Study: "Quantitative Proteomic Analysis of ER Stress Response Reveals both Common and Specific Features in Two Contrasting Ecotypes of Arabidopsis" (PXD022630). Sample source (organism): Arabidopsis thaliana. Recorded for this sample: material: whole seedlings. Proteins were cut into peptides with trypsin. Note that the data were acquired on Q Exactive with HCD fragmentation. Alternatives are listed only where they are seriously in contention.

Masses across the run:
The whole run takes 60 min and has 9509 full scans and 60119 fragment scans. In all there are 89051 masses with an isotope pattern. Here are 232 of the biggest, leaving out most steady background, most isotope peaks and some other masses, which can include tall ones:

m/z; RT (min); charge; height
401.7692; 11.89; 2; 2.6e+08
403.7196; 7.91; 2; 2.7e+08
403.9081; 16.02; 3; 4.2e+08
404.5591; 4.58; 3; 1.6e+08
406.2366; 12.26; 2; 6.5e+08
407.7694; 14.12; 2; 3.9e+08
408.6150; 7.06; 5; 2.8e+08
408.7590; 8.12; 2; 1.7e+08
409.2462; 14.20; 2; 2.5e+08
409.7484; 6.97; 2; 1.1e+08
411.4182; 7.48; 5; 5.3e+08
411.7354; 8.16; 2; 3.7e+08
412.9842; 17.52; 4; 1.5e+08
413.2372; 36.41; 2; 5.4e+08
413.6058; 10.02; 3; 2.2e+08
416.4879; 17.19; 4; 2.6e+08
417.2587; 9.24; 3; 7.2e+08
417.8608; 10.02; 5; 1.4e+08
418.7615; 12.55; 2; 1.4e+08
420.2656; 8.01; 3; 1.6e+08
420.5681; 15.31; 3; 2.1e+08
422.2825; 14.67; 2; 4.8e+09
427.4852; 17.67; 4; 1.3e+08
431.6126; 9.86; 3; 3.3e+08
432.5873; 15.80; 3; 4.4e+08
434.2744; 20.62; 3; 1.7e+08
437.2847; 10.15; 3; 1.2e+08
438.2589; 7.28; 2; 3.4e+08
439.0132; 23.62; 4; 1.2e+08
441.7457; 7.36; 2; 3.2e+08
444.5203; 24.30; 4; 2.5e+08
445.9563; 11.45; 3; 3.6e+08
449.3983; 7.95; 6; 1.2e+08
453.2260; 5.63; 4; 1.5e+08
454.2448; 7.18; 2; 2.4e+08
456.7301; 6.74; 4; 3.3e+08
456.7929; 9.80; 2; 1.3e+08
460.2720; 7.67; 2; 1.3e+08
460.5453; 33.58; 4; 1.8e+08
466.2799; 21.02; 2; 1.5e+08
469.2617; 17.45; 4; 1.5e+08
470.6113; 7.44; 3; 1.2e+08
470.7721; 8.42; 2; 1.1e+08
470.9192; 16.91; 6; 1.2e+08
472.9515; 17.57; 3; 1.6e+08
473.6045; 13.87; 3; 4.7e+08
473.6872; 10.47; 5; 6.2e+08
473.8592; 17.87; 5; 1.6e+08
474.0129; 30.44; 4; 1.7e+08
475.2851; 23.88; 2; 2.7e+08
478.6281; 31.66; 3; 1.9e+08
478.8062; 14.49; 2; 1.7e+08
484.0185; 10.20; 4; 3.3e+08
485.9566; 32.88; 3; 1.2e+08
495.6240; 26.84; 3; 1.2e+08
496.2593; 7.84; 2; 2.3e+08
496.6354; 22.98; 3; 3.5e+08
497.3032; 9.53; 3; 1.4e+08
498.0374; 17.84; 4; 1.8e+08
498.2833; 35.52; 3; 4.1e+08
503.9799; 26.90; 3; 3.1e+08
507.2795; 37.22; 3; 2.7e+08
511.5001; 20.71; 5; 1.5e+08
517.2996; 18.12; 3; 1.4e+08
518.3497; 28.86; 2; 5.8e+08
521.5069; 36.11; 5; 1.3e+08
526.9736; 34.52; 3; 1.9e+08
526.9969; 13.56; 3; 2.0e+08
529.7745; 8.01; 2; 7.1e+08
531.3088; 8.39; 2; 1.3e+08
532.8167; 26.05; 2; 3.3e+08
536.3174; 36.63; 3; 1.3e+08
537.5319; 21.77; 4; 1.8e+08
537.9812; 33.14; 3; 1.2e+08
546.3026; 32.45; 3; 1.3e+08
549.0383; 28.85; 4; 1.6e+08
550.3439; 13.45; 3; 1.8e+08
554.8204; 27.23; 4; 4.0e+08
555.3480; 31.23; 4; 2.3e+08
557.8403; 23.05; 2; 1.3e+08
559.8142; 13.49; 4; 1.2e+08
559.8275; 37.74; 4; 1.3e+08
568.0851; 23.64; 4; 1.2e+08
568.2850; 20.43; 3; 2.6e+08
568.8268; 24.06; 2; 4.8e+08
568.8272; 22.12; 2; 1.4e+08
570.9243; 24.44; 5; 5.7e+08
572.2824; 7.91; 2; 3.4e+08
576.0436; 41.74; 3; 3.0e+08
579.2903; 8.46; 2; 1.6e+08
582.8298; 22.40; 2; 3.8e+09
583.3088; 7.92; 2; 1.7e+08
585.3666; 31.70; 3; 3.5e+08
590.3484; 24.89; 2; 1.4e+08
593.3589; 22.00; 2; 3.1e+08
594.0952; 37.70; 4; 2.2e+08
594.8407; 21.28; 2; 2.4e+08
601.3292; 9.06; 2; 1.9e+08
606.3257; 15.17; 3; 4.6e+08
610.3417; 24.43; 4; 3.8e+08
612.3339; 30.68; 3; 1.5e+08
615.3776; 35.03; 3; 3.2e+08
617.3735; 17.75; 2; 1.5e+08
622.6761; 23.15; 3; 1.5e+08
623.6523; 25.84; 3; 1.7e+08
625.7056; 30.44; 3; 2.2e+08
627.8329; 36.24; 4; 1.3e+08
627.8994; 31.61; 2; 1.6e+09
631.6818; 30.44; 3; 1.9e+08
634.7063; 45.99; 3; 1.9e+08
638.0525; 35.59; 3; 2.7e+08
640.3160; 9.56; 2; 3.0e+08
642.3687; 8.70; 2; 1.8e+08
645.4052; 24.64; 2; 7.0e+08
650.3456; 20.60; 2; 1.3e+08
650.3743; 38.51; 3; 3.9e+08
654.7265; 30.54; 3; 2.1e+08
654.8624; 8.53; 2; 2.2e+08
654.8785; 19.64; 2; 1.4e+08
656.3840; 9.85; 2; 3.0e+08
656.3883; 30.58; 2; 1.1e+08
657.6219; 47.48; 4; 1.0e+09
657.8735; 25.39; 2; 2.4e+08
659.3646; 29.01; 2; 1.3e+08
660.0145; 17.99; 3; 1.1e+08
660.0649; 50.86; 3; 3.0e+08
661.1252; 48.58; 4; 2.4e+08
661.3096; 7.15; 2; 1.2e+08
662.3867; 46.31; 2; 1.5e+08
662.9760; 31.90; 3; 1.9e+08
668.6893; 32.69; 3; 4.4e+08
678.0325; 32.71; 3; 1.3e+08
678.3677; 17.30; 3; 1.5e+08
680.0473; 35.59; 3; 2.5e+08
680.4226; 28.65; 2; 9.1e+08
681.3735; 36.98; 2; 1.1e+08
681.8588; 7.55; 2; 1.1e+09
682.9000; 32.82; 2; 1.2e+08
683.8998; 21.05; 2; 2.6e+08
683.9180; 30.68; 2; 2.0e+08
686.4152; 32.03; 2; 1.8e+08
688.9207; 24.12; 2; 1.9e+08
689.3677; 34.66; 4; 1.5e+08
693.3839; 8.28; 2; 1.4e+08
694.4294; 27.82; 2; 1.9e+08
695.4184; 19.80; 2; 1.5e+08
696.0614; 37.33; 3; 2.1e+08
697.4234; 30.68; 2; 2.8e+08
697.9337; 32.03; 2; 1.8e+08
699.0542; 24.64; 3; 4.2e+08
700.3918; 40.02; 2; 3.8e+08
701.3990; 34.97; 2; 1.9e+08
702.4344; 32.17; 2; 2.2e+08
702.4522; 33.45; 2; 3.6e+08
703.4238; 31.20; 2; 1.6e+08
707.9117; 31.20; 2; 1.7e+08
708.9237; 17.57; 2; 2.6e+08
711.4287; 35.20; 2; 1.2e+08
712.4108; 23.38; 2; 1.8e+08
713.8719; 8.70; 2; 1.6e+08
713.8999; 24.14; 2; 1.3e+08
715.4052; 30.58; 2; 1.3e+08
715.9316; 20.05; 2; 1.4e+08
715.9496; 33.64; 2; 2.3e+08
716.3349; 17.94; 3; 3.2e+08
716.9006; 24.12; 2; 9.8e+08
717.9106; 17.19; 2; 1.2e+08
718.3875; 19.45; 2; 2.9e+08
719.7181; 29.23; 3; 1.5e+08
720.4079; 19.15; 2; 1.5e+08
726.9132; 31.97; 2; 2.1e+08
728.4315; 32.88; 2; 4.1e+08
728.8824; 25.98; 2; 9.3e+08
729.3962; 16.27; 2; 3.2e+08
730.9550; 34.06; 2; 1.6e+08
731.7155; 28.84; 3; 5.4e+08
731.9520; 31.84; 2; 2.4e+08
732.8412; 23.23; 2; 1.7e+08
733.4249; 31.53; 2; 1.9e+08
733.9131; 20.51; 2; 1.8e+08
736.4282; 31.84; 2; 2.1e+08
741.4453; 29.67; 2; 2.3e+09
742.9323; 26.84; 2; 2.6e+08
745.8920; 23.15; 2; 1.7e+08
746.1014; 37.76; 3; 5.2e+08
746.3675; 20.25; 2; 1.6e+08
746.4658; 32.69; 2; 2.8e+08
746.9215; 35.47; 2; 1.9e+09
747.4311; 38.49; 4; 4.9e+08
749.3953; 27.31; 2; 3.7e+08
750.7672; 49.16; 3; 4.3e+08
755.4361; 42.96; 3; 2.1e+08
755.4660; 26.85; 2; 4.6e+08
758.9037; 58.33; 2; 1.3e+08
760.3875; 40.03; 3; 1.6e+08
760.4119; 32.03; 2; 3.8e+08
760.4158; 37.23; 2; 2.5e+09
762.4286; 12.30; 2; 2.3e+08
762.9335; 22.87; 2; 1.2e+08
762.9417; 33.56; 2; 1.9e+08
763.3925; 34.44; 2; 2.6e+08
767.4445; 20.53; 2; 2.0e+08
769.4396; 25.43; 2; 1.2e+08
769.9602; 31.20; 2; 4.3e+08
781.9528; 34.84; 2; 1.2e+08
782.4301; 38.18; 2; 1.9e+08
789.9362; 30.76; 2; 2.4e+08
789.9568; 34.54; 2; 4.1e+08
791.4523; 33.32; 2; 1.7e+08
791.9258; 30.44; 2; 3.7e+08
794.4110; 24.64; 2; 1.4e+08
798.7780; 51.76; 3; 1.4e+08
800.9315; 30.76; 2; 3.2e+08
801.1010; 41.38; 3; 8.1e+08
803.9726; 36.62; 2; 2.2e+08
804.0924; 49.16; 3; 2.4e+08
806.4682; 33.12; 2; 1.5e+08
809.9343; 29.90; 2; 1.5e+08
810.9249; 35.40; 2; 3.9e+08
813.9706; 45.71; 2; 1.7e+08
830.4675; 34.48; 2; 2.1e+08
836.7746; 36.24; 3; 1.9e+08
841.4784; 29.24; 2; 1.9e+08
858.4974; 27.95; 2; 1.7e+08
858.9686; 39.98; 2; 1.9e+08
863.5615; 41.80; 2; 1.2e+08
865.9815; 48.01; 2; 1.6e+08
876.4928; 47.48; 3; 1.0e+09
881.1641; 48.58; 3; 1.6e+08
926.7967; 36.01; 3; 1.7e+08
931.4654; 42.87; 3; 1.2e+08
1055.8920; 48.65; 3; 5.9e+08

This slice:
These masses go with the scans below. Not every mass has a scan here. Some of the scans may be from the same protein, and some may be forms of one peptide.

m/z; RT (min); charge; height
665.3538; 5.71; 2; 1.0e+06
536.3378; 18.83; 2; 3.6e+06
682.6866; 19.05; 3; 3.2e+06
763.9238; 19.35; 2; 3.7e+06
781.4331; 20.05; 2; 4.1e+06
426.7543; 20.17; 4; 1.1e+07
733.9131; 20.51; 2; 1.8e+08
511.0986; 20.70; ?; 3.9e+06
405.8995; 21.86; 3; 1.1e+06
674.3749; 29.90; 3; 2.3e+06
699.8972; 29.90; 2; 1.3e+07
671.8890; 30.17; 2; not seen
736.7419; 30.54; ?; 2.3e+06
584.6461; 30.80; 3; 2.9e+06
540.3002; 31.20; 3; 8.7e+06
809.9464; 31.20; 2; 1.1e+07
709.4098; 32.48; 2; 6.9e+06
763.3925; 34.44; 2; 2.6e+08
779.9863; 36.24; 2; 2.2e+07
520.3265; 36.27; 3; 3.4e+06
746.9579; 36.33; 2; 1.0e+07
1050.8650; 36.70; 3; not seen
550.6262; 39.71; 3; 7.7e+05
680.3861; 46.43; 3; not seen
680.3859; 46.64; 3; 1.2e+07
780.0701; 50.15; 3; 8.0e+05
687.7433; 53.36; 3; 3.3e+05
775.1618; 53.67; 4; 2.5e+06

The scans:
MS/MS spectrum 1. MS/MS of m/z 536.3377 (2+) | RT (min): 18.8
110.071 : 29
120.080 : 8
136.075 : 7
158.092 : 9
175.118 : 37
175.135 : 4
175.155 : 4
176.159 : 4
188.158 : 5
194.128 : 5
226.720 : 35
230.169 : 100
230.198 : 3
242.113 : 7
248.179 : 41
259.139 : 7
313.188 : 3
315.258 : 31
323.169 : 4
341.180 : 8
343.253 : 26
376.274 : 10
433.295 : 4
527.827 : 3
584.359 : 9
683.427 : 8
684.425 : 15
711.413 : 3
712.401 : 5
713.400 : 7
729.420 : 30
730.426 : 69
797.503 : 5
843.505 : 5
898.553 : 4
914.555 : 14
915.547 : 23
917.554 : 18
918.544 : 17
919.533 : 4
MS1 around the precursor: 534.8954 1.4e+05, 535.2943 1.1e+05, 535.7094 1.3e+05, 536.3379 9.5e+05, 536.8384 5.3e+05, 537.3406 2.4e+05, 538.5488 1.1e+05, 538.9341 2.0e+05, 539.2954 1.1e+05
Fragment ions:
- tag ion, 230.169
- y1, 175.118
- a1, 315.258
- y7, 729.420
- b1, 343.253
- y1-NH3, 158.092
- b4, 584.359
- internal PGSV, 341.180
- b5, 683.427
- y2-NH3, 259.139
- internal PGS, 242.113
- y7-NH3, 712.401
- parent-NH3++, 527.827
- y7-H2O, 711.413
Rank 1: [+229.1629]-IPGSVITR
Confidence in the match: 99%
Protein: Protein RETICULATA-RELATED 4, chloroplastic (RER4, Q94CJ5)

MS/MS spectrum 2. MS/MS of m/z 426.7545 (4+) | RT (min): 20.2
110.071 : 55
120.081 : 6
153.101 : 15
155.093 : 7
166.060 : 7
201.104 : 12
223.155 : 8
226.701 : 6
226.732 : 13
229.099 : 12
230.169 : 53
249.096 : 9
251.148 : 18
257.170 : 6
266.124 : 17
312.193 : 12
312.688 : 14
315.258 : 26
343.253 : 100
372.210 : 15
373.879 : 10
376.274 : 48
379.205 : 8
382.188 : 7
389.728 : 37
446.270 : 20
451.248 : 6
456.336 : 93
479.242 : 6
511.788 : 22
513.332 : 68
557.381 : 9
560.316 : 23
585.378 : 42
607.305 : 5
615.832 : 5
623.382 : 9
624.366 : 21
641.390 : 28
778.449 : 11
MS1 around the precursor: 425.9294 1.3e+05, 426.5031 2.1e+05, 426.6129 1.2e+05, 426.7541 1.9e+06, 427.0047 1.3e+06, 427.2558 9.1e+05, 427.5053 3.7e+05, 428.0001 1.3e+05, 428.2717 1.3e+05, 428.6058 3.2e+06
Fragment ions:
- b1, 343.253
- b2, 456.336
- y2, 513.332
- Imm-H, 110.071
- tag ion, 230.169
- y1, 376.274
- b3, 585.378
- y4++, 389.728
- y3, 641.390
- a1, 315.258
- y7++, 560.316
- y6++, 511.788
- y3-NH3, 624.366
- y5++, 446.270
- internal LH, 251.148
- internal HQ, 266.124
- y3-NH3++, 312.688
- internal PM-CO, 201.104
- internal PM, 229.099
- y4, 778.449
- y7+++, 373.879
- y3-H2O, 623.382
- a3, 557.381
- internal LHQ, 379.205
- internal LH-CO, 223.155
- internal MLH, 382.188
- internal PMLH, 479.242
- y2++, 257.170
- y8-H2O++, 615.832
- internal PMLHQ, 607.305
Rank 1: [+229.1629]-LLEPMLHQHK[+229.1629]
Confidence in the match: 99%
Protein: Protein RETICULATA-RELATED 4, chloroplastic (RER4, Q94CJ5)

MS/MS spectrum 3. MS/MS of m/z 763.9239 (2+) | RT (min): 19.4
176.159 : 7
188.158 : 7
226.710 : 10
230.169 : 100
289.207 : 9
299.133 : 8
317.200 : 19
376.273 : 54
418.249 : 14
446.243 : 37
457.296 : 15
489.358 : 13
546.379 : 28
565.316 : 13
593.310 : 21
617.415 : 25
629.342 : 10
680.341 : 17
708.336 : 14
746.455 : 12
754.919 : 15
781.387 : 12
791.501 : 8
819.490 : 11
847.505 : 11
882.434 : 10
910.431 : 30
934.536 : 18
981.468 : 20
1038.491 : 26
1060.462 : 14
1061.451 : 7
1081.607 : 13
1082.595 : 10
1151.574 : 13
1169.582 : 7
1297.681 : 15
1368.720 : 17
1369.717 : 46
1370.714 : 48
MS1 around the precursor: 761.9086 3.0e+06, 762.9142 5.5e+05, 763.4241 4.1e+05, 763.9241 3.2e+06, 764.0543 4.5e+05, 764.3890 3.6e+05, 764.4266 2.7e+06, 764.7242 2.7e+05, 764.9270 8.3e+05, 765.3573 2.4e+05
Fragment ions:
- tag ion, 230.169
- y1, 376.273
- b2, 446.243
- b6, 910.431
- y3, 546.379
- b8, 1038.491
- y4, 617.415
- b3, 593.310
- b7, 981.468
- b1, 317.200
- y7, 934.536
- b4, 680.341
- parent-H2O++, 754.919
- a2, 418.249
- b9, 1151.574
- a3, 565.316
- y8, 1081.607
- y2, 489.358
- y5, 746.455
- b5, 781.387
- y6, 847.505
- y8 isotope, 1082.595
- a6, 882.434
- a1, 289.207
Rank 1: [+229.1629]-SEFSTEAGLK[+229.1629]
Confidence in the match: 99%
Protein: NADH-ubiquinone oxidoreductase chain 2 (ND2, O05000)

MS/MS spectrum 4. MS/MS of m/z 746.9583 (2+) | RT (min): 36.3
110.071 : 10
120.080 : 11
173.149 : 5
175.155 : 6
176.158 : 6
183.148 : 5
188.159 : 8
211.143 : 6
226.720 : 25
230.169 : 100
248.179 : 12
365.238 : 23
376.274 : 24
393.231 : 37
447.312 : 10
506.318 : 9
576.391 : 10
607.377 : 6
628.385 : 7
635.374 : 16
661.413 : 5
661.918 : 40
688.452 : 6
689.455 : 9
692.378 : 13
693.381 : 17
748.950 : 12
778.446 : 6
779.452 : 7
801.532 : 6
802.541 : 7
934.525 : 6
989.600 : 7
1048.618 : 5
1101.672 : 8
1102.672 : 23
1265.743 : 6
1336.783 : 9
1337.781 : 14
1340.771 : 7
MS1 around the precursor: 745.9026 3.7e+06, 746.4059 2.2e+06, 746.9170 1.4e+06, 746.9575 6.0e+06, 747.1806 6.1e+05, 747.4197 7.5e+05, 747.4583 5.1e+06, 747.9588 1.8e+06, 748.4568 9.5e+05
Fragment ions:
- tag ion, 230.169
- b1, 393.231
- y1, 376.274
- a1, 365.238
- b4, 692.378
- y2, 447.312
- b2, 506.318
- y5, 688.452
- y6, 801.532
Rank 1: [+229.1629]-YIADLGALAK[+229.1629]
Confidence in the match: 99%
Protein: NADH-ubiquinone oxidoreductase chain 2 (ND2, O05000)

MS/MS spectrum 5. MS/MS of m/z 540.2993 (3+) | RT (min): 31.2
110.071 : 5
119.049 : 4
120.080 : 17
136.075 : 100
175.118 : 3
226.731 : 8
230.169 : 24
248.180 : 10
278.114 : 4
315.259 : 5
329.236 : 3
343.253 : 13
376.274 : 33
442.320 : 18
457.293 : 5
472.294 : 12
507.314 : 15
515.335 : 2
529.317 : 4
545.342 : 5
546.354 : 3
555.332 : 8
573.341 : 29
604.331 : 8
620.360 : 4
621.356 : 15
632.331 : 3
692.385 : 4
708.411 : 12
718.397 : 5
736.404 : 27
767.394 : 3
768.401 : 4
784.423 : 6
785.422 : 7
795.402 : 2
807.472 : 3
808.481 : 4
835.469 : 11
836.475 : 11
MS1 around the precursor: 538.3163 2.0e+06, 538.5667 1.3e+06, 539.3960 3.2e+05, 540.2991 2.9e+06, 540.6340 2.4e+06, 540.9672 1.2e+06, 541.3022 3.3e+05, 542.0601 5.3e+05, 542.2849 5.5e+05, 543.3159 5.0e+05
Fragment ions:
- Imm-Y, 136.075
- y1, 376.274
- b3, 573.341
- b4, 736.404
- tag ion, 230.169
- y3, 621.356
- y2, 507.314
- b1, 343.253
- b2, 472.294
- a4, 708.411
- b5 isotope, 836.475
- b5, 835.469
- y3-NH3, 604.331
- b3-H2O, 555.332
- y4, 784.423
- a3, 545.342
- a1, 315.259
- b4-H2O, 718.397
- internal YN, 278.114
- y4-NH3, 767.394
- a3 isotope, 546.354
- a5, 807.472
Rank 1: [+229.1629]-LETYVYNMK[+229.1629]
Confidence in the match: 99%
Protein: Heat shock 70 kDa protein BIP2 (BIP2, Q39043) (or a close relative)

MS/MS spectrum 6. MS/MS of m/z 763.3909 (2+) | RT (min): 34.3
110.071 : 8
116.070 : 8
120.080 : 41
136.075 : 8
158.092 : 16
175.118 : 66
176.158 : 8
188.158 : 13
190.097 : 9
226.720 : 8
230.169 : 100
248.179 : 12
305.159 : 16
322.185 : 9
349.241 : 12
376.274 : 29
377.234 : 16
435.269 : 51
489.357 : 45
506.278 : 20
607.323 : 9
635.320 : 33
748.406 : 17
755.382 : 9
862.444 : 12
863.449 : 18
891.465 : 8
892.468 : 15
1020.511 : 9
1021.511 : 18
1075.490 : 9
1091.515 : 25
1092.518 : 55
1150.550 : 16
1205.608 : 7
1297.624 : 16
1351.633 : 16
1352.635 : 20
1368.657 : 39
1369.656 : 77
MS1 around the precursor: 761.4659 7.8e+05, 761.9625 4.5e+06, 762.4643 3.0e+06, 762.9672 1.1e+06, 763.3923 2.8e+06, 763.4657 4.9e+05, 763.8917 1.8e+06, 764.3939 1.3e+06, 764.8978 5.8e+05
Fragment ions:
- tag ion, 230.169
- y1, 175.118
- y3, 435.269
- Imm-F, 120.080
- b3, 635.320
- b7, 1091.515
- b2, 506.278
- b4, 748.406
- y1-NH3, 158.092
- y2-NH3, 305.159
- b1, 377.234
- b5, 862.444
- a1, 349.241
- a3, 607.323
- y2, 322.185
- y8, 1020.511
- y7, 891.465
Rank 1: [+229.1629]-FEELNNDLFR
Confidence in the match: 99%
Protein: Heat shock 70 kDa protein BIP2 (BIP2, Q39043) (or a close relative)

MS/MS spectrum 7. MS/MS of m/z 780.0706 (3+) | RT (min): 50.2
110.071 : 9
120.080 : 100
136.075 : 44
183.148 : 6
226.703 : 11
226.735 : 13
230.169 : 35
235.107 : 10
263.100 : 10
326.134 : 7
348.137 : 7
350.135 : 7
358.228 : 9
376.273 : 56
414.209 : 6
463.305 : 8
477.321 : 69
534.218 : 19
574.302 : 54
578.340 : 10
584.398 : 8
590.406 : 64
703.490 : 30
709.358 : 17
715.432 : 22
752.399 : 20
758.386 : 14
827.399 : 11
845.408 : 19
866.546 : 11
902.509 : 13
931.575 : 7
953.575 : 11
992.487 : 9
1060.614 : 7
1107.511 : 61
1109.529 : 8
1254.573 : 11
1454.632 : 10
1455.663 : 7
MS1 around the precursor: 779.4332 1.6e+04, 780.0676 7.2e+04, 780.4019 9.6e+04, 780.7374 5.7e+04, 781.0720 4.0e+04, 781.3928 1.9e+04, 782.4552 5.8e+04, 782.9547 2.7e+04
Fragment ions:
- Imm-F, 120.080
- y2, 477.321
- y3, 590.406
- b8, 1107.511
- y1, 376.273
- b3, 574.302
- Imm-Y, 136.075
- tag ion, 230.169
- y4, 703.490
- internal PSSFD, 534.218
- b6, 845.408
- b5, 758.386
- b6-H2O, 827.399
- y6, 953.575
- y5, 866.546
- b9, 1254.573
- internal SF, 235.107
- b11-H2O, 1454.632
- internal FD, 263.100
- b7, 992.487
- b1, 358.228
- internal SFD, 350.135
Rank 1: [+229.1629]-QSEPSSFDFMSYIITK[+229.1629]
Confidence in the match: 99%
Protein: Heterodimeric geranylgeranyl pyrophosphate synthase large subunit 1, chloroplastic (GGPPS1, P34802)

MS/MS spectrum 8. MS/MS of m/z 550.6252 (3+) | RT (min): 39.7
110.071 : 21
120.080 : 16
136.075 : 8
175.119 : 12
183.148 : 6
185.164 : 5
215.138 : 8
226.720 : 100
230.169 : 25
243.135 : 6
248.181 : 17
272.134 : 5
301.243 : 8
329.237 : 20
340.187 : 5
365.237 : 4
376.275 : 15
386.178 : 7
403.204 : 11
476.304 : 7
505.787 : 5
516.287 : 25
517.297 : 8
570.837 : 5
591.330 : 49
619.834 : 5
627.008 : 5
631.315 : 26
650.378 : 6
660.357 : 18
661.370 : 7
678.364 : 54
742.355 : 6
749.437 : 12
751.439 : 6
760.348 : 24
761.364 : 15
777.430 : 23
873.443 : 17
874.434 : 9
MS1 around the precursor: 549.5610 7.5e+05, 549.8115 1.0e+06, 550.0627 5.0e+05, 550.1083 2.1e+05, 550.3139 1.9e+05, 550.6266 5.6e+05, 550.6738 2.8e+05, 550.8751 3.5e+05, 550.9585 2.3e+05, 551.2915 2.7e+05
Fragment ions:
- b4, 678.364
- b3, 591.330
- y5, 631.315
- tag ion, 230.169
- y4, 516.287
- y6, 760.348
- b5, 777.430
- b1, 329.237
- b4-H2O, 660.357
- y7, 873.443
- Imm-F, 120.080
- y6 isotope, 761.364
- a5, 749.437
- y1, 175.119
- y3, 403.204
- y7 isotope, 874.434
- internal LE-CO, 215.138
- a1, 301.243
- y4 isotope, 517.297
- b4-H2O isotope, 661.370
- y3-NH3, 386.178
- b2, 476.304
- a4, 650.378
- internal LE, 243.135
- y2-NH3, 272.134
Rank 1: [+229.1629]-VFDSVLEDLNNR
Confidence in the match: 99%
Protein: RNA polymerase II subunit A C-terminal domain phosphatase SSU72 (AXX17_At1g68100, A0A178WB11)

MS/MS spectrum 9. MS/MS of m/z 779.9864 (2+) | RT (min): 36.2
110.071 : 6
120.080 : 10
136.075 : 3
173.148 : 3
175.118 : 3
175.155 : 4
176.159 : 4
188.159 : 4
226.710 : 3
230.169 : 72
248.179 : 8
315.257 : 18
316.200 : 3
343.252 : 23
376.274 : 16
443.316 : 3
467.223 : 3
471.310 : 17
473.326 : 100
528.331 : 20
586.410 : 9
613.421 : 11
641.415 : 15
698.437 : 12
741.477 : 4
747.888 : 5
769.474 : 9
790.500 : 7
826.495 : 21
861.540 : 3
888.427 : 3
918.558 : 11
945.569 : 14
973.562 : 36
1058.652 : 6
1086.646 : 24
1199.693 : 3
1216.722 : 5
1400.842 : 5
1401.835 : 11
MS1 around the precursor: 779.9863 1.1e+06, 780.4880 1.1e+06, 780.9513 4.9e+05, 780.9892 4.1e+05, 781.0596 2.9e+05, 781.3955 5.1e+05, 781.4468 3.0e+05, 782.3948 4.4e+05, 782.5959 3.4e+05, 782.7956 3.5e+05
Fragment ions:
- y2, 473.326
- tag ion, 230.169
- b8, 973.562
- b9, 1086.646
- b1, 343.252
- b7, 826.495
- b3, 528.331
- a1, 315.257
- b2, 471.310
- y1, 376.274
- b4, 641.415
- a8, 945.569
- b5, 698.437
- a4, 613.421
- y7, 918.558
- Imm-F, 120.080
- b6, 769.474
- y3, 586.410
- y5, 790.500
- a9, 1058.652
- y10, 1216.722
- a6, 741.477
- y6, 861.540
- a2, 443.316
- y10-NH3, 1199.693
Rank 1: [+229.1629]-IQGIGAGFIPK[+229.1629]
Confidence in the match: 99%
Protein: Cysteine synthase, mitochondrial (OASC, Q43725)

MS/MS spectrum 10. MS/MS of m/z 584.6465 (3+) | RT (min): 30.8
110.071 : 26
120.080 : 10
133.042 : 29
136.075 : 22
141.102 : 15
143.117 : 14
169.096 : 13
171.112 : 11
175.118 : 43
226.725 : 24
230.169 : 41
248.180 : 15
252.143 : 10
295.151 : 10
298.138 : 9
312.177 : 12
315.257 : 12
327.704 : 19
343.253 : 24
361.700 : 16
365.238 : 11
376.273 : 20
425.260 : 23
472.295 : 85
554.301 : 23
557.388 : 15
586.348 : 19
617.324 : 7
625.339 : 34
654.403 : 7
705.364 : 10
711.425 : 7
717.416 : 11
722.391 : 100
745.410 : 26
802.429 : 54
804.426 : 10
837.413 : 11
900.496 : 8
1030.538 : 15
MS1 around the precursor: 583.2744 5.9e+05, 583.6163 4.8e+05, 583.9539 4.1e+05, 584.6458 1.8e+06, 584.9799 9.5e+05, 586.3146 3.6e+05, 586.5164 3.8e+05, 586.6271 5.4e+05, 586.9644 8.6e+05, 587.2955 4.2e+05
Fragment ions:
- y6, 722.391
- b2, 472.295
- b5, 802.429
- y1, 175.118
- tag ion, 230.169
- y5, 625.339
- Imm-C(cam), 133.042
- Imm-H, 110.071
- b4, 745.410
- b1, 343.253
- y3, 425.260
- y4, 554.301
- y6++, 361.700
- b7, 1030.538
- a3, 557.388
- internal PA-CO, 141.102
- internal GL-CO, 143.117
- internal PA, 169.096
- a1, 315.257
- y2, 312.177
- y7, 837.413
- a4, 717.416
- internal GL, 171.112
- y2-NH3, 295.151
- internal PAE, 298.138
Rank 1: [+229.1629]-LELC[+57.0215]GLDPAELHR
Confidence in the match: 99%
Protein: starch synthase (AT9943_LOCUS23161, A0A7G2FKR7)

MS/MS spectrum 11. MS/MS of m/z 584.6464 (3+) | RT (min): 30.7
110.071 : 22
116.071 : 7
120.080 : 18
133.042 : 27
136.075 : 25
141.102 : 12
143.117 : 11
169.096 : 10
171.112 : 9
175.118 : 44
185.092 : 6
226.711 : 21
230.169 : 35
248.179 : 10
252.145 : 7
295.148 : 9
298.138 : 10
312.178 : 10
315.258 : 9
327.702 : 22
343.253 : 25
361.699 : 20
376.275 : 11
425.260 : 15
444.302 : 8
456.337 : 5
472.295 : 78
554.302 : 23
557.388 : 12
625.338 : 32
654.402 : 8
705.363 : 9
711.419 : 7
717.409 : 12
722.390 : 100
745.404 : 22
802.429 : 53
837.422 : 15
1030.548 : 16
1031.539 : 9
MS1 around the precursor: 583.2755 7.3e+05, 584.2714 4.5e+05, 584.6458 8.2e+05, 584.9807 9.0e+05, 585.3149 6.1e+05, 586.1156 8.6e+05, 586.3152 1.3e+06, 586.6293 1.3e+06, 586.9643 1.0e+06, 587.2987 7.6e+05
Same precursor as scan 10 and at about the same time. Recurring here: that scan's y1, y2, y3, y4, y5, y6, y6++ and y7.
Fragment ions:
- y6, 722.390
- b2, 472.295
- b5, 802.429
- y1, 175.118
- tag ion, 230.169
- y5, 625.338
- Imm-C(cam), 133.042
- b1, 343.253
- y4, 554.302
- Imm-H, 110.071
- b4, 745.404
- y6++, 361.699
- b7, 1030.548
- y3, 425.260
- y7, 837.422
- a4, 717.409
- internal PA-CO, 141.102
- a3, 557.388
- internal GL-CO, 143.117
- internal PA, 169.096
- y2, 312.178
- internal PAE, 298.138
- a1, 315.258
- y2-NH3, 295.148
- b7 isotope, 1031.539
- internal GL, 171.112
- a2, 444.302
Rank 1: [+229.1629]-LELC[+57.0215]GLDPAELHR
Confidence in the match: 99%
Protein: starch synthase (AT9943_LOCUS23161, A0A7G2FKR7)

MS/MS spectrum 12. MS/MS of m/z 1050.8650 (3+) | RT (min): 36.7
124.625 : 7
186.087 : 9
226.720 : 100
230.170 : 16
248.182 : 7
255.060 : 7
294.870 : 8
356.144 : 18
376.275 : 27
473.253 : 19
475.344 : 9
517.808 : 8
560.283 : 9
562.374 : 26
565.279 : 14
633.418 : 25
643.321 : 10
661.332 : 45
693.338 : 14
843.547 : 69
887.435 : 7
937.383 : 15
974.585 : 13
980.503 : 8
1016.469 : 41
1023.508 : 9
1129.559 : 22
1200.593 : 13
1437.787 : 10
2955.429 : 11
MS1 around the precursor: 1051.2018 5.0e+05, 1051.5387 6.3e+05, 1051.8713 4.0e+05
Fragment ions:
- y6, 843.547
- b5, 661.332
- b8, 1016.469
- y1, 376.275
- y3, 562.374
- y4, 633.418
- b9, 1129.559
- b3, 473.253
- internal PEE, 356.144
- tag ion, 230.170
- y7, 974.585
- b10, 1200.593
- b5-H2O, 643.321
- b4, 560.283
- y2, 475.344
- internal AN, 186.087
- b7, 887.435
Rank 1: [+229.1629]-AGDSTPEELANATQVQGDYMPIASVK[+229.1629]
Confidence in the match: 99%
Protein: Large ribosomal subunit protein eL13x (RPL13D, Q9FF90)

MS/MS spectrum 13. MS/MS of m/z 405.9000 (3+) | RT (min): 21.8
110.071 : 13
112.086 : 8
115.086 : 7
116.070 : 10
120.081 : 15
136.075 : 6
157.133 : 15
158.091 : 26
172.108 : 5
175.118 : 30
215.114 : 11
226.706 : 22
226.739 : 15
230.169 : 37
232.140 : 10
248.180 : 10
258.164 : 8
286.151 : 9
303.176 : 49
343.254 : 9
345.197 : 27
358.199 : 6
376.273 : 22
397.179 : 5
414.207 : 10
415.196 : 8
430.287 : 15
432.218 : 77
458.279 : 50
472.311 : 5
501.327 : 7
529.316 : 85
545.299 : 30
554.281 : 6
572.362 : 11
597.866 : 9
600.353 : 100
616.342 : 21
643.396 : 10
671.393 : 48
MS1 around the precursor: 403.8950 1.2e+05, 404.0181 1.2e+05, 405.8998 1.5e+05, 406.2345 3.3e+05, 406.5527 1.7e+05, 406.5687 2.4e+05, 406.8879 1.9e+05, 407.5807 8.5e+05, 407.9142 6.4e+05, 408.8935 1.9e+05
Fragment ions:
- b4, 600.353
- b3, 529.316
- y4, 432.218
- b2, 458.279
- y3, 303.176
- b5, 671.393
- tag ion, 230.169
- y1, 175.118
- y5, 545.299
- b1, 345.197
- y1-NH3, 158.091
- y6, 616.342
- a2, 430.287
- y2-NH3, 215.114
- a4, 572.362
- y2, 232.140
- y4-H2O, 414.207
- a5, 643.396
- y3-NH3, 286.151
- Imm-R-NH3, 112.086
- y4-NH3, 415.196
- a3, 501.327
Rank 1: [+229.1629]-DLAAAIEAGR
Confidence in the match: 99%
Protein: Protein RETICULATA-RELATED 4, chloroplastic (RER4, Q94CJ5)

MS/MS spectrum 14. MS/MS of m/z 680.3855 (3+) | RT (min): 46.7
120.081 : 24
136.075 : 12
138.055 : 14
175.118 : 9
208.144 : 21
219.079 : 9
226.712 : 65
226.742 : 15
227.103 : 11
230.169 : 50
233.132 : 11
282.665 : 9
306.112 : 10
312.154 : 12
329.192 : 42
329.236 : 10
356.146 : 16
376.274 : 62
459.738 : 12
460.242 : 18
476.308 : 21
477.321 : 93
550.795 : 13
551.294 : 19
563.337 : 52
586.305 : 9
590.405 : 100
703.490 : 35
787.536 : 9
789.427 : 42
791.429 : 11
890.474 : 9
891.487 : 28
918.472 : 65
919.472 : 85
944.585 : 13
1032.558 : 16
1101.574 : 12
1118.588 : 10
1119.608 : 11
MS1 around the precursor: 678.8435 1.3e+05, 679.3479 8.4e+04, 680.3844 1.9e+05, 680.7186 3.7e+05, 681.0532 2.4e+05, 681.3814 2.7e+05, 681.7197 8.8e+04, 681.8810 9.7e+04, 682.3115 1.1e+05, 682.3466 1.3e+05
Fragment ions:
- y3, 590.405
- y2, 477.321
- b6, 918.472
- y1, 376.274
- b3, 563.337
- tag ion, 230.169
- b5, 789.427
- y4, 703.490
- Imm-F, 120.081
- b2, 476.308
- internal PEE, 356.146
- y7-CH4SO, 944.585
- internal PE, 227.103
- b8 isotope, 1119.608
- internal SAM[+15.9949], 306.112
- b8, 1118.588
- b1, 329.236
- internal AM[+15.9949], 219.079
- a6, 890.474
Rank 1: [+229.1629]-VFSPEEISAM[+15.9949]ILTK[+229.1629]
Confidence in the match: 99%
Protein: Heat shock 70 kDa protein BIP2 (BIP2, Q39043) (or a close relative)

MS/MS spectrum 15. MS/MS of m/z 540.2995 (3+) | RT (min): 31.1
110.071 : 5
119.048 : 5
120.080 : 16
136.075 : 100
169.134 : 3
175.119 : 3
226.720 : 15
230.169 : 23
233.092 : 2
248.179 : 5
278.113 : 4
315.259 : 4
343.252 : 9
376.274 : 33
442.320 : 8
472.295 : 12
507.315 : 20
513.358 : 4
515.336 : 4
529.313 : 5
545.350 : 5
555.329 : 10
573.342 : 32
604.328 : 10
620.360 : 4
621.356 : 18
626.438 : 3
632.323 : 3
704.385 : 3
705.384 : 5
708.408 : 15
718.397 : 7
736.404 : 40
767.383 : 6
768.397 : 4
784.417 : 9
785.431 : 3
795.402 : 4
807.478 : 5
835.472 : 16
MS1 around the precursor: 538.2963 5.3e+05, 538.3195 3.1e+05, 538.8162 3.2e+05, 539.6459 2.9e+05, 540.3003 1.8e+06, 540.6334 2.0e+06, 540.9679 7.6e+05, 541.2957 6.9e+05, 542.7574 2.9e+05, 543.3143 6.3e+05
The same precursor as scan 5 and at about the same time. Recurring here: scan 5's b2, b3, b4, b5, y1, y2, y3 and y4.
Fragment ions:
- Imm-Y, 136.075
- b4, 736.404
- y1, 376.274
- b3, 573.342
- tag ion, 230.169
- y2, 507.315
- y3, 621.356
- b5, 835.472
- a4, 708.408
- b2, 472.295
- y3-NH3, 604.328
- b3-H2O, 555.329
- b1, 343.252
- y4, 784.417
- b4-H2O, 718.397
- a5, 807.478
- a3, 545.350
- internal YN, 278.113
- a1, 315.259
- y4 isotope, 785.431
Rank 1: [+229.1629]-LETYVYNMK[+229.1629]
Confidence in the match: 99%
Protein: Heat shock 70 kDa protein BIP2 (BIP2, Q39043) (or a close relative)

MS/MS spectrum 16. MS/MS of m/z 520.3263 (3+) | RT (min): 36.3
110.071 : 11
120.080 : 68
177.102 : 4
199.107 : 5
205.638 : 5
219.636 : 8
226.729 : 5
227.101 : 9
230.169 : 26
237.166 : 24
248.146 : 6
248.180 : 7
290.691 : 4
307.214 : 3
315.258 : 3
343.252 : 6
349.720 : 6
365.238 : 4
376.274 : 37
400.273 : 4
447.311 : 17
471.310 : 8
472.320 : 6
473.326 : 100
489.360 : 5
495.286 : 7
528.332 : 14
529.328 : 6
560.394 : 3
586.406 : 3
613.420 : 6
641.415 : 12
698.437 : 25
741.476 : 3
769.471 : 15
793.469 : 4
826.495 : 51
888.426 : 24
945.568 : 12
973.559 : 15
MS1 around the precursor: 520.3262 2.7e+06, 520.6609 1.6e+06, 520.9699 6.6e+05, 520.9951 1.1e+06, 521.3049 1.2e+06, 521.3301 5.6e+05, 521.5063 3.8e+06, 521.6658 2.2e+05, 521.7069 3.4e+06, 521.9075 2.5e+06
The same neutral mass as scan 9, at another charge and at about the same time. Recurring here: that scan's b4, b5, b6, b7, b8, y1, y2 and y3.
Fragment ions:
- y2, 473.326
- Imm-F, 120.080
- b7, 826.495
- y1, 376.274
- tag ion, 230.169
- b5, 698.437
- y2++, 237.166
- b8, 973.559
- b6, 769.471
- b3, 528.332
- a8, 945.568
- b4, 641.415
- b2, 471.310
- b1, 343.252
- a4, 613.420
- b3 isotope, 529.328
- y3, 586.406
- a6, 741.476
- a1, 315.258
Rank 1: [+229.1629]-IQGIGAGFIPK[+229.1629]
Confidence in the match: 99%
Protein: Cysteine synthase, mitochondrial (OASC, Q43725)

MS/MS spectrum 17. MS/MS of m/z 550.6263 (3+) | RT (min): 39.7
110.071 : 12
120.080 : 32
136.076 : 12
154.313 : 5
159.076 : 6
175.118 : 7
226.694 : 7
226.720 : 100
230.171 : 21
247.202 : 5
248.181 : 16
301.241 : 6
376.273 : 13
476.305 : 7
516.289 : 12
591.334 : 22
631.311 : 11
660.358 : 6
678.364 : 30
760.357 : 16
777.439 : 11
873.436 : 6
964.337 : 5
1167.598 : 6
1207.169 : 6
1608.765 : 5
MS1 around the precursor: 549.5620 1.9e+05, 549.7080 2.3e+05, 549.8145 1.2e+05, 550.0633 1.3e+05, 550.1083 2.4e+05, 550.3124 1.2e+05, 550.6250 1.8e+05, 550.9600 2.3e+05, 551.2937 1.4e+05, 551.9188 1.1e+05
Same precursor as scan 8 and at about the same time. Shared peaks include scan 8's b3, b4, b5, y1, y4, y5, y6 and y7.
Fragment ions:
- Imm-F, 120.080
- b4, 678.364
- b3, 591.334
- tag ion, 230.171
- y6, 760.357
- y4, 516.289
- b5, 777.439
- y5, 631.311
- b2, 476.305
- y1, 175.118
- y7, 873.436
- b4-H2O, 660.358
- a1, 301.241
Rank 1: [+229.1629]-VFDSVLEDLNNR
Confidence in the match: 99%
Protein: RNA polymerase II subunit A C-terminal domain phosphatase SSU72 (AXX17_At1g68100, A0A178WB11)

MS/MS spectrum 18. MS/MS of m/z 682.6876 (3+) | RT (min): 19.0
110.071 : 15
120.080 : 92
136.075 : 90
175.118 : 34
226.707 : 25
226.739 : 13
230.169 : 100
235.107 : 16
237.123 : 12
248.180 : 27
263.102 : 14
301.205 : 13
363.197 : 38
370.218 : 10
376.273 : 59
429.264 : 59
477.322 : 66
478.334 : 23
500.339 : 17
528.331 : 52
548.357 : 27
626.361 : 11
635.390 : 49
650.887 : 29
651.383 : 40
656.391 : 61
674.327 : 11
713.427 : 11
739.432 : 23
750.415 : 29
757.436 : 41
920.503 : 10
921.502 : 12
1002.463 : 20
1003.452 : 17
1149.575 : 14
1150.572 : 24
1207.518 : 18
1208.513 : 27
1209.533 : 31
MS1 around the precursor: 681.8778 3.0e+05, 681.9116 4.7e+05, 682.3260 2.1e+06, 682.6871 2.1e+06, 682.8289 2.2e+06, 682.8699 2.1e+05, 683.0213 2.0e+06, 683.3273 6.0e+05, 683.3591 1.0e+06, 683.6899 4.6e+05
Fragment ions:
- tag ion, 230.169
- Imm-F, 120.080
- Imm-Y, 136.075
- y2, 477.322
- b4, 656.391
- b2, 429.264
- y1, 376.273
- b3, 528.331
- y4, 635.390
- b5, 757.436
- y5, 750.415
- y3, 548.357
- b5-H2O, 739.432
- a3, 500.339
- internal DF-CO, 235.107
- internal DF, 263.102
- b9, 1149.575
- b1, 301.205
- b6 isotope, 921.502
- b6, 920.503
Rank 1: [+229.1629]-AQVQTYGGDFDSATK[+229.1629]
Confidence in the match: 99%
Protein: Uncharacterized protein T22P11_180 (T22P11_180, Q9LZ43)

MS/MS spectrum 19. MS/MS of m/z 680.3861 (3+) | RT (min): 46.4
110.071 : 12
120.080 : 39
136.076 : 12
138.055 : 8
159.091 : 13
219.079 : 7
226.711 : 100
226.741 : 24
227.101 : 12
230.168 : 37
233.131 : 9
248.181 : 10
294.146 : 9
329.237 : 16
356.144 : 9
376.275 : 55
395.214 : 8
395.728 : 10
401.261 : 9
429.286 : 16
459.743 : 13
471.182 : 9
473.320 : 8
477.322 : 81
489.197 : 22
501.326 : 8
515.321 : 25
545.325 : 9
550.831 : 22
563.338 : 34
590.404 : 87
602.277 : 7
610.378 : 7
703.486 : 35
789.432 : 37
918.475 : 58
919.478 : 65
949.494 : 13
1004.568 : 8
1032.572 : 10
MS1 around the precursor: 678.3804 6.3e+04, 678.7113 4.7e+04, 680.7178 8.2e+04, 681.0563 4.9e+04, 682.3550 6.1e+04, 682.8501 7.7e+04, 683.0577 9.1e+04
The same precursor as scan 14 and at about the same time. Shared peaks include scan 14's b1, b3, b5, b6, y1, y2, y3 and y4.
Fragment ions:
- y3, 590.404
- y2, 477.322
- b6 isotope, 919.478
- b6, 918.475
- y1, 376.275
- Imm-F, 120.080
- b5, 789.432
- tag ion, 230.168
- y4, 703.486
- b3, 563.338
- b1, 329.237
- internal PE, 227.101
- b3-H2O, 545.325
- internal PEE, 356.144
- internal AM[+15.9949], 219.079
Rank 1: [+229.1629]-VFSPEEISAM[+15.9949]ILTK[+229.1629]
Confidence in the match: 99%
Protein: Heat shock 70 kDa protein BIP2 (BIP2, Q39043) (or a close relative)

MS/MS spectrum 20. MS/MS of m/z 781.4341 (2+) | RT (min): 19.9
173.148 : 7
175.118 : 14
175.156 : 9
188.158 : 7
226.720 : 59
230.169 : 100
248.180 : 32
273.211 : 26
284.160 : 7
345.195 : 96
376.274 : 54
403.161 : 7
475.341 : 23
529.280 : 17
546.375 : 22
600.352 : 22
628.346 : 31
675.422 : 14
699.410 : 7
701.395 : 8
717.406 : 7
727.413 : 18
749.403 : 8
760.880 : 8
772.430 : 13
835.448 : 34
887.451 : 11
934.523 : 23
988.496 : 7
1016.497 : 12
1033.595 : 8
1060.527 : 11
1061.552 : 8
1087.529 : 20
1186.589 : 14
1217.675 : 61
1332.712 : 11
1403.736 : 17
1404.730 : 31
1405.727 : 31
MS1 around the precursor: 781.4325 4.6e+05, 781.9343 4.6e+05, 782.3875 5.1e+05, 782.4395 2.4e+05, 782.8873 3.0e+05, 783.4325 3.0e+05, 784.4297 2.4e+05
Fragment ions:
- tag ion, 230.169
- b1, 345.195
- y9, 1217.675
- y1, 376.274
- y5, 835.448
- b4, 628.346
- y6, 934.523
- y2, 475.341
- y3, 546.375
- a4, 600.352
- b8, 1087.529
- b5, 727.413
- b3, 529.280
- y4, 675.422
- b9, 1186.589
- parent-H2O++, 772.430
- b7, 1016.497
- b6, 887.451
- y7, 1033.595
- internal PSV, 284.160
- a7, 988.496
Rank 1: [+229.1629]-DPSVVC[+57.0215]EAVK[+229.1629]
Confidence in the match: 99%
Protein: Cysteine synthase, mitochondrial (OASC, Q43725)

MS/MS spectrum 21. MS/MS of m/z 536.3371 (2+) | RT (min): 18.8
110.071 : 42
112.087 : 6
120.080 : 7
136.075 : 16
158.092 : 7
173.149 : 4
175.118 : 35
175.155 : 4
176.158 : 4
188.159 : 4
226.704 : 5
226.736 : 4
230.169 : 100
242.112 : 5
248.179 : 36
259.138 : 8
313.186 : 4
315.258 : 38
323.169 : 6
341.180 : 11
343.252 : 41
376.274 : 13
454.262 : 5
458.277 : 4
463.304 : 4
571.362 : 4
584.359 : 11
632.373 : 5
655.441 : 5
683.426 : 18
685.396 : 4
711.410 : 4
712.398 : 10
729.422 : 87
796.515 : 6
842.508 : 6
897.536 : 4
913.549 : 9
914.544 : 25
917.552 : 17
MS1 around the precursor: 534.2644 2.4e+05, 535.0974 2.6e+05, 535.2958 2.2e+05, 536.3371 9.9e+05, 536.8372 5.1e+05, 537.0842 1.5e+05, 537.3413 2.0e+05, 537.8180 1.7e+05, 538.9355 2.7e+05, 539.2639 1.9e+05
Same precursor as scan 1 and at about the same time. The peaks in common include that scan's b1, b4, b5, y1 and y7.
Fragment ions:
- tag ion, 230.169
- y7, 729.422
- b1, 343.252
- a1, 315.258
- y1, 175.118
- b5, 683.426
- b4, 584.359
- internal PGSV, 341.180
- y7-NH3, 712.398
- y2-NH3, 259.138
- y1-NH3, 158.092
- b6, 796.515
- Imm-R-NH3, 112.087
- internal PGSVI, 454.262
- internal PGS, 242.112
- y6, 632.373
- y7-H2O, 711.410
Rank 1: [+229.1629]-IPGSVITR
Confidence in the match: 99%
Protein: Protein RETICULATA-RELATED 4, chloroplastic (RER4, Q94CJ5)

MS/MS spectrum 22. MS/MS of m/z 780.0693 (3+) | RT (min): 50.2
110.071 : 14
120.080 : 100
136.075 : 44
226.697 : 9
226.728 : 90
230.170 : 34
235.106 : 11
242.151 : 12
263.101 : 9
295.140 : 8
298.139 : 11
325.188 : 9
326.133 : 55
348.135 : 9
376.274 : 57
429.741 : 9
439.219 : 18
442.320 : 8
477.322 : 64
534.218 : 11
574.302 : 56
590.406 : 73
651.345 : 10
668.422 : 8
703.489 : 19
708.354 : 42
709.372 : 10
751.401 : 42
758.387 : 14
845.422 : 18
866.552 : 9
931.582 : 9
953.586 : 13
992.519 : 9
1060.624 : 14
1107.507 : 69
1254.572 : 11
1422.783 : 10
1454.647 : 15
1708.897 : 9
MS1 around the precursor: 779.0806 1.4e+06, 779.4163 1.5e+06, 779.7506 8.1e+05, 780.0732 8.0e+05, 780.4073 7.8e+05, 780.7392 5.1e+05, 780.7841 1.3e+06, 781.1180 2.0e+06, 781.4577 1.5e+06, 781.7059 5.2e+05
Same precursor as scan 7 and at about the same time. Shared peaks include scan 7's b8, b9, y1, y2, y3, y4, y5 and y6.
Fragment ions:
- Imm-F, 120.080
- y3, 590.406
- b8, 1107.507
- y2, 477.322
- y1, 376.274
- b3, 574.302
- Imm-Y, 136.075
- tag ion, 230.170
- y4, 703.489
- b6, 845.422
- b11-H2O, 1454.647
- b5, 758.387
- y6, 953.586
- b9, 1254.572
- internal PSSFD, 534.218
- internal SF, 235.106
- internal FD, 263.101
- y5, 866.552
Rank 1: [+229.1629]-QSEPSSFDFMSYIITK[+229.1629]
Confidence in the match: 99%
Protein: Heterodimeric geranylgeranyl pyrophosphate synthase large subunit 1, chloroplastic (GGPPS1, P34802)

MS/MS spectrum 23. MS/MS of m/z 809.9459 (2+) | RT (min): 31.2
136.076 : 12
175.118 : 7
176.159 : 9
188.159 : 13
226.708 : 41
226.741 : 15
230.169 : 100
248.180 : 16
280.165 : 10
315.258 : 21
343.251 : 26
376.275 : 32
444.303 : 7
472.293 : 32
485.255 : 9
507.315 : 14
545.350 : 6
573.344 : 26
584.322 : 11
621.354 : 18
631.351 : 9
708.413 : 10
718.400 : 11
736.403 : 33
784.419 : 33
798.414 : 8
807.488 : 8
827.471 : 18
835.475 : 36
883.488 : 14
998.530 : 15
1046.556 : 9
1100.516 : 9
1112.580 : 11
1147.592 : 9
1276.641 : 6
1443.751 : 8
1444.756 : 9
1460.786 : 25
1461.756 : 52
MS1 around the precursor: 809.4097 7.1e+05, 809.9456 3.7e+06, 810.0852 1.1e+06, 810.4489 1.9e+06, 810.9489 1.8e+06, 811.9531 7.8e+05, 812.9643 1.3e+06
The same neutral mass as scan 15, at another charge and at about the same time. Recurring here: that scan's b2, b3, b4, b5, y1, y2, y3 and y4.
Fragment ions:
- tag ion, 230.169
- b5, 835.475
- y4, 784.419
- b4, 736.403
- b2, 472.293
- y1, 376.275
- b1, 343.251
- b3, 573.344
- a1, 315.258
- y3, 621.354
- b6, 998.530
- y5, 883.488
- y2, 507.315
- Imm-Y, 136.076
- b7, 1112.580
- b4-H2O, 718.400
- a4, 708.413
- y6, 1046.556
- y7, 1147.592
- a5, 807.488
- a2, 444.303
- a3, 545.350
- y8, 1276.641
Rank 1: [+229.1629]-LETYVYNMK[+229.1629]
Confidence in the match: 99%
Protein: Heat shock 70 kDa protein BIP2 (BIP2, Q39043) (or a close relative)

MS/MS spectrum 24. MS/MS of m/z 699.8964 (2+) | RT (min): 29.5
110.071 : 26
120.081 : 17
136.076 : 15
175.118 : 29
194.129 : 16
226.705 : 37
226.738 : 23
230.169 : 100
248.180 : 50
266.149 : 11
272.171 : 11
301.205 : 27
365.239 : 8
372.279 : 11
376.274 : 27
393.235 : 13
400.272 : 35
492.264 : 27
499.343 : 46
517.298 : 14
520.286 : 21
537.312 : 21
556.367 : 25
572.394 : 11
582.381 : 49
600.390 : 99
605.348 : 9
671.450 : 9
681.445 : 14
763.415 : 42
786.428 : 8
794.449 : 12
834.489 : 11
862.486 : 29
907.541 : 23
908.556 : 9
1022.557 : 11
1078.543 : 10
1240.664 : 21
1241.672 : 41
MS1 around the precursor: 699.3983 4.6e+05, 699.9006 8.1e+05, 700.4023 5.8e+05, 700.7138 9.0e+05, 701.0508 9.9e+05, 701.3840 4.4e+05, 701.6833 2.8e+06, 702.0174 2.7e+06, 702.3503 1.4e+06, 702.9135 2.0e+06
Fragment ions:
- tag ion, 230.169
- b5, 763.415
- b6, 862.486
- y1, 175.118
- b2, 492.264
- y9, 907.541
- y5, 537.312
- y5-NH3, 520.286
- Imm-F, 120.081
- y8, 794.449
- y10, 1022.557
- y2, 272.171
- internal PPA, 266.149
- a6, 834.489
- b3, 605.348
- y9 isotope, 908.556
Rank 1: [+229.1629]-FDLTGVPPAPR
Confidence in the match: 99%
Protein: Heat shock 70 kDa protein BIP2 (BIP2, Q39043)

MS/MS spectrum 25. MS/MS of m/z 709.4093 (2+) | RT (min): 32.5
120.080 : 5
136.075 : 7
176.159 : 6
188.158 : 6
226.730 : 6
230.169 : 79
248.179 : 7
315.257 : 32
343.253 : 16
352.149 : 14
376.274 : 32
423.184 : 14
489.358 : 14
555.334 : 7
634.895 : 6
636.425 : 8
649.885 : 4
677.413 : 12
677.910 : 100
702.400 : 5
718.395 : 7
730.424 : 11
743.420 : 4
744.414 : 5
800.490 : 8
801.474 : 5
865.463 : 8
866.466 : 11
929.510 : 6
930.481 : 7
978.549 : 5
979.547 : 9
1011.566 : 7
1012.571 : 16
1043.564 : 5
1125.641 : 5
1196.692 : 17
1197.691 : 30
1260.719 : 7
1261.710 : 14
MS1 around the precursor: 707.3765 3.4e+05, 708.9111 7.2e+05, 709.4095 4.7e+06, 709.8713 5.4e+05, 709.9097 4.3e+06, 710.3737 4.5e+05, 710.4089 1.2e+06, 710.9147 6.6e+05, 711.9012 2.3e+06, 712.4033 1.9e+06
Fragment ions:
- tag ion, 230.169
- a1, 315.257
- y1, 376.274
- b1, 343.253
- y2, 489.358
- parent-CH4SO++, 677.413
- b5-CH4SO, 865.463
- y3, 636.425
- Imm-Y, 136.075
- b4-CH4SO, 718.395
- y6-CH4SO, 1011.566
- b3-CH4SO, 555.334
- b6-CH4SO, 978.549
- Imm-F, 120.080
Rank 1: [+229.1629]-IM[+15.9949]EYFIK[+229.1629]
Confidence in the match: 99%
Protein: Heat shock 70 kDa protein BIP2 (BIP2, Q39043)

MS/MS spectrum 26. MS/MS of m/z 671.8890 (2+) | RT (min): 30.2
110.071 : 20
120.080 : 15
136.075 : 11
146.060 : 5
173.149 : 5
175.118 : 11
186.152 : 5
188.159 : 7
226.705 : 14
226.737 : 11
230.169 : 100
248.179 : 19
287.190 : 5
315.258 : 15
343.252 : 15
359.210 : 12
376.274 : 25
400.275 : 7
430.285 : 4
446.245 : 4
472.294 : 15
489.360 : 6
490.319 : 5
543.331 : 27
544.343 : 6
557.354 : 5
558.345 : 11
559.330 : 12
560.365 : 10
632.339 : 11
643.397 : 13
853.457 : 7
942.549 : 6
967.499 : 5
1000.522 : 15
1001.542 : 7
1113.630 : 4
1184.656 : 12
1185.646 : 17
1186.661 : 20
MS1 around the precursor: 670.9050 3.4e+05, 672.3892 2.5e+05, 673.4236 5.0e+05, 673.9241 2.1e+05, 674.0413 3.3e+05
Fragment ions:
- tag ion, 230.169
- y1, 376.274
- a1, 315.258
- b1, 343.252
- Imm-F, 120.080
- y7, 1000.522
- y6, 853.457
- y7 isotope, 1001.542
- b2, 490.319
- b7, 967.499
Rank 1: [+229.1629]-IFGGSFEK[+229.1629]
Confidence in the match: 90%
Protein: Cytochrome P450 81F4 (CYP81F4, Q9SZU1)

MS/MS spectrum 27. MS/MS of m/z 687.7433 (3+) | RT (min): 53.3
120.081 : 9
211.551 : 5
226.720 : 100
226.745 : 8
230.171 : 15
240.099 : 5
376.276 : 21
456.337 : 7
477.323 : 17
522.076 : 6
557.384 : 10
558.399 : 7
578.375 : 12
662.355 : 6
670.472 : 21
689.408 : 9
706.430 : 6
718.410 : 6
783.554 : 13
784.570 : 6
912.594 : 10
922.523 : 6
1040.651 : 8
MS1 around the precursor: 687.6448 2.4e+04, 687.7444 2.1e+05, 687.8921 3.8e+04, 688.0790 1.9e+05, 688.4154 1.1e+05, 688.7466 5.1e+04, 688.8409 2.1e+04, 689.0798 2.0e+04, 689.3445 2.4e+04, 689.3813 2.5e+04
Fragment ions:
- b4, 670.472
- y1, 376.276
- y2, 477.323
- tag ion, 230.171
- b5, 783.554
- y3, 578.375
- b6, 912.594
- b3, 557.384
- y4-NH3, 689.408
- b7, 1040.651
- b2, 456.337
- y4, 706.430
- b5 isotope, 784.570
Rank 1: [+229.1629]-LITLLEQIN[+0.9840]SQTTK[+229.1629]
Confidence in the match: 75%
Also possible: [+229.1629]-LITLLEQINSQTTK[+229.1629] selected as M+1 (confidence 5%); something unlisted (confidence 20%)
The extra dalton could be deamidation or an isotope peak.
Protein: Double-stranded DNA-binding family protein (PDCD5, F4I354), if the peptide is right

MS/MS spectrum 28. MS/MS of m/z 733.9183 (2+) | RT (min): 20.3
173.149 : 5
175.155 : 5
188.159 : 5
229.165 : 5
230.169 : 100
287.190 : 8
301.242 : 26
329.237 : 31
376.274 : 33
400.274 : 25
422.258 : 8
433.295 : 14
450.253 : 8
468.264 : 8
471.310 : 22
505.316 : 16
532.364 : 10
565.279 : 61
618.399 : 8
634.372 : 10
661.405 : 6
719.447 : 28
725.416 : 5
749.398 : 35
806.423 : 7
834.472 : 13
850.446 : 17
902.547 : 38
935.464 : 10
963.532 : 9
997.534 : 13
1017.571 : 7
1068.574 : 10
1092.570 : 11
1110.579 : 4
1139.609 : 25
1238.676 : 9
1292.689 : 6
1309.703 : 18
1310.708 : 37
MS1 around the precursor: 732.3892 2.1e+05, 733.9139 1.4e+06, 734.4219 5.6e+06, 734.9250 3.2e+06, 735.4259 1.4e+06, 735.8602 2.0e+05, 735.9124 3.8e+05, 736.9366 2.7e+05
Fragment ions: no assignments
Rank 1: no confident match
Part of the spectrum fits: [+229.1629]-VAAYDTIEK[+229.1629] [z=2] - y1 376.274, b2 400.274, b3 471.310, y2 505.316, y3 618.399, b4 634.372, y4 719.447, b5 749.398, y5 834.472, b6 850.446, b7 963.532, y6 997.534, y7 1068.574, b8 1092.570, y8 1139.609

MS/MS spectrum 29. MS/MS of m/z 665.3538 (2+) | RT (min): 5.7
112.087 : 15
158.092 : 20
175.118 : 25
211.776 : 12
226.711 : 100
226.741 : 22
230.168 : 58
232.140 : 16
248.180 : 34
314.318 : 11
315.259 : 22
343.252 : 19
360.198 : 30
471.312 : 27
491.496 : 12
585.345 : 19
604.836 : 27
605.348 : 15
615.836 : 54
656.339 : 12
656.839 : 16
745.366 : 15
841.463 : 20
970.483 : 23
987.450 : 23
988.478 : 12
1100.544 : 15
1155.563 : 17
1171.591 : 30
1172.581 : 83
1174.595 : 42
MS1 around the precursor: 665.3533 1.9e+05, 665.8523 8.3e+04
Fragment ions:
- tag ion, 230.168
- y3, 360.198
- b2, 471.312
- y1, 175.118
- y8, 987.450
- b6, 970.483
- a1, 315.259
- b5, 841.463
- y1-NH3, 158.092
- b3, 585.345
- b1, 343.252
- b8, 1155.563
- y2, 232.140
- parent-NH3++, 656.839
- y6, 745.366
- Imm-R-NH3, 112.087
- parent-H2O++, 656.339
Rank 1: [+229.1629]-LQNQQEQGR
Confidence in the match: 99%
Protein: Small ribosomal subunit protein uS15c (At1g15810, A0A654EFC9)

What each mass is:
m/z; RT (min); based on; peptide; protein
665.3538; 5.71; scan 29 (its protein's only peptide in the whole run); [+229.1629]-LQNQQEQGR; Small ribosomal subunit protein uS15c (A0A654EFC9) (rests on one peptide)
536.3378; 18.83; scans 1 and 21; [+229.1629]-IPGSVITR; RER4
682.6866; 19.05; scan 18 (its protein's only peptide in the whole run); [+229.1629]-AQVQTYGGDFDSATK[+229.1629]; Uncharacterized protein T22P11_180 (Q9LZ43) (rests on one peptide)
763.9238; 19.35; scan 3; [+229.1629]-SEFSTEAGLK[+229.1629]; ND2
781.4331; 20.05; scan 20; [+229.1629]-DPSVVC[+57.0215]EAVK[+229.1629]; OASC
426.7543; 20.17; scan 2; [+229.1629]-LLEPMLHQHK[+229.1629]; RER4
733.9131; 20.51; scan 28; unlabelled; -
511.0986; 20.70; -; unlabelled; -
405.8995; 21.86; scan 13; [+229.1629]-DLAAAIEAGR; RER4
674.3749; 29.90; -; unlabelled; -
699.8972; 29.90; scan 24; [+229.1629]-FDLTGVPPAPR; BIP2
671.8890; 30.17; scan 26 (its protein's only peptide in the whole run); [+229.1629]-IFGGSFEK[+229.1629]; CYP81F4 (rests on one peptide)
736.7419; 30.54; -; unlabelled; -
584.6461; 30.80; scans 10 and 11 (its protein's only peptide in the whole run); [+229.1629]-LELC[+57.0215]GLDPAELHR; starch synthase (A0A7G2FKR7) (rests on one peptide)
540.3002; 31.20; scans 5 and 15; [+229.1629]-LETYVYNMK[+229.1629]; BIP2 (or a close relative)
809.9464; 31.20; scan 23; [+229.1629]-LETYVYNMK[+229.1629]; BIP2 (or a close relative)
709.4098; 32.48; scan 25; [+229.1629]-IM[+15.9949]EYFIK[+229.1629]; BIP2
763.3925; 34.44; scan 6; [+229.1629]-FEELNNDLFR; BIP2 (or a close relative)
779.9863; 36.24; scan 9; [+229.1629]-IQGIGAGFIPK[+229.1629]; OASC
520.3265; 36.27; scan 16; [+229.1629]-IQGIGAGFIPK[+229.1629]; OASC
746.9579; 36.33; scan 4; [+229.1629]-YIADLGALAK[+229.1629]; ND2
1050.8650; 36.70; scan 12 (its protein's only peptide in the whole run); [+229.1629]-AGDSTPEELANATQVQGDYMPIASVK[+229.1629]; RPL13D (rests on one peptide)
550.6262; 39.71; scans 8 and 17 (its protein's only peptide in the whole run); [+229.1629]-VFDSVLEDLNNR; RNA polymerase II subunit A C-terminal domain phosphatase SSU72 (A0A178WB11) (rests on one peptide)
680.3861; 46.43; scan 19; [+229.1629]-VFSPEEISAM[+15.9949]ILTK[+229.1629]; BIP2 (or a close relative)
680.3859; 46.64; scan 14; [+229.1629]-VFSPEEISAM[+15.9949]ILTK[+229.1629]; BIP2 (or a close relative)
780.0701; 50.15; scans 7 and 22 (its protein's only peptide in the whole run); [+229.1629]-QSEPSSFDFMSYIITK[+229.1629]; GGPPS1 (rests on one peptide)
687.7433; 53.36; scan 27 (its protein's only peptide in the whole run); [+229.1629]-LITLLEQIN[+0.9840]SQTTK[+229.1629] (uncertain); PDCD5, if the peptide is right (rests on one peptide)
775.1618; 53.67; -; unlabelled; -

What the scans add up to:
- Scans 1, 2, 13 and 21: 3 peptides of Protein RETICULATA-RELATED 4, chloroplastic (RER4, Q94CJ5). These scans cover residues 122-139 and 342-351 of its 386 residues.
- Scans 3 and 4: 2 peptides of NADH-ubiquinone oxidoreductase chain 2 (ND2, O05000). These scans cover residues 169-178 and 373-382 of its 499 residues.
- Scans 5, 6, 14, 15, 19, 23, 24 and 25: 5 peptides of Heat shock 70 kDa protein BIP2 (BIP2, Q39043). These scans cover residues 145-158, 268-274, 333-342, 490-500 and 573-581 of its 668 residues. 3 of the peptides could also come from a close relative.
- Scans 9, 16 and 20: 2 peptides of Cysteine synthase, mitochondrial (OASC, Q43725). These scans cover residues 94-103 and 331-341 of its 430 residues.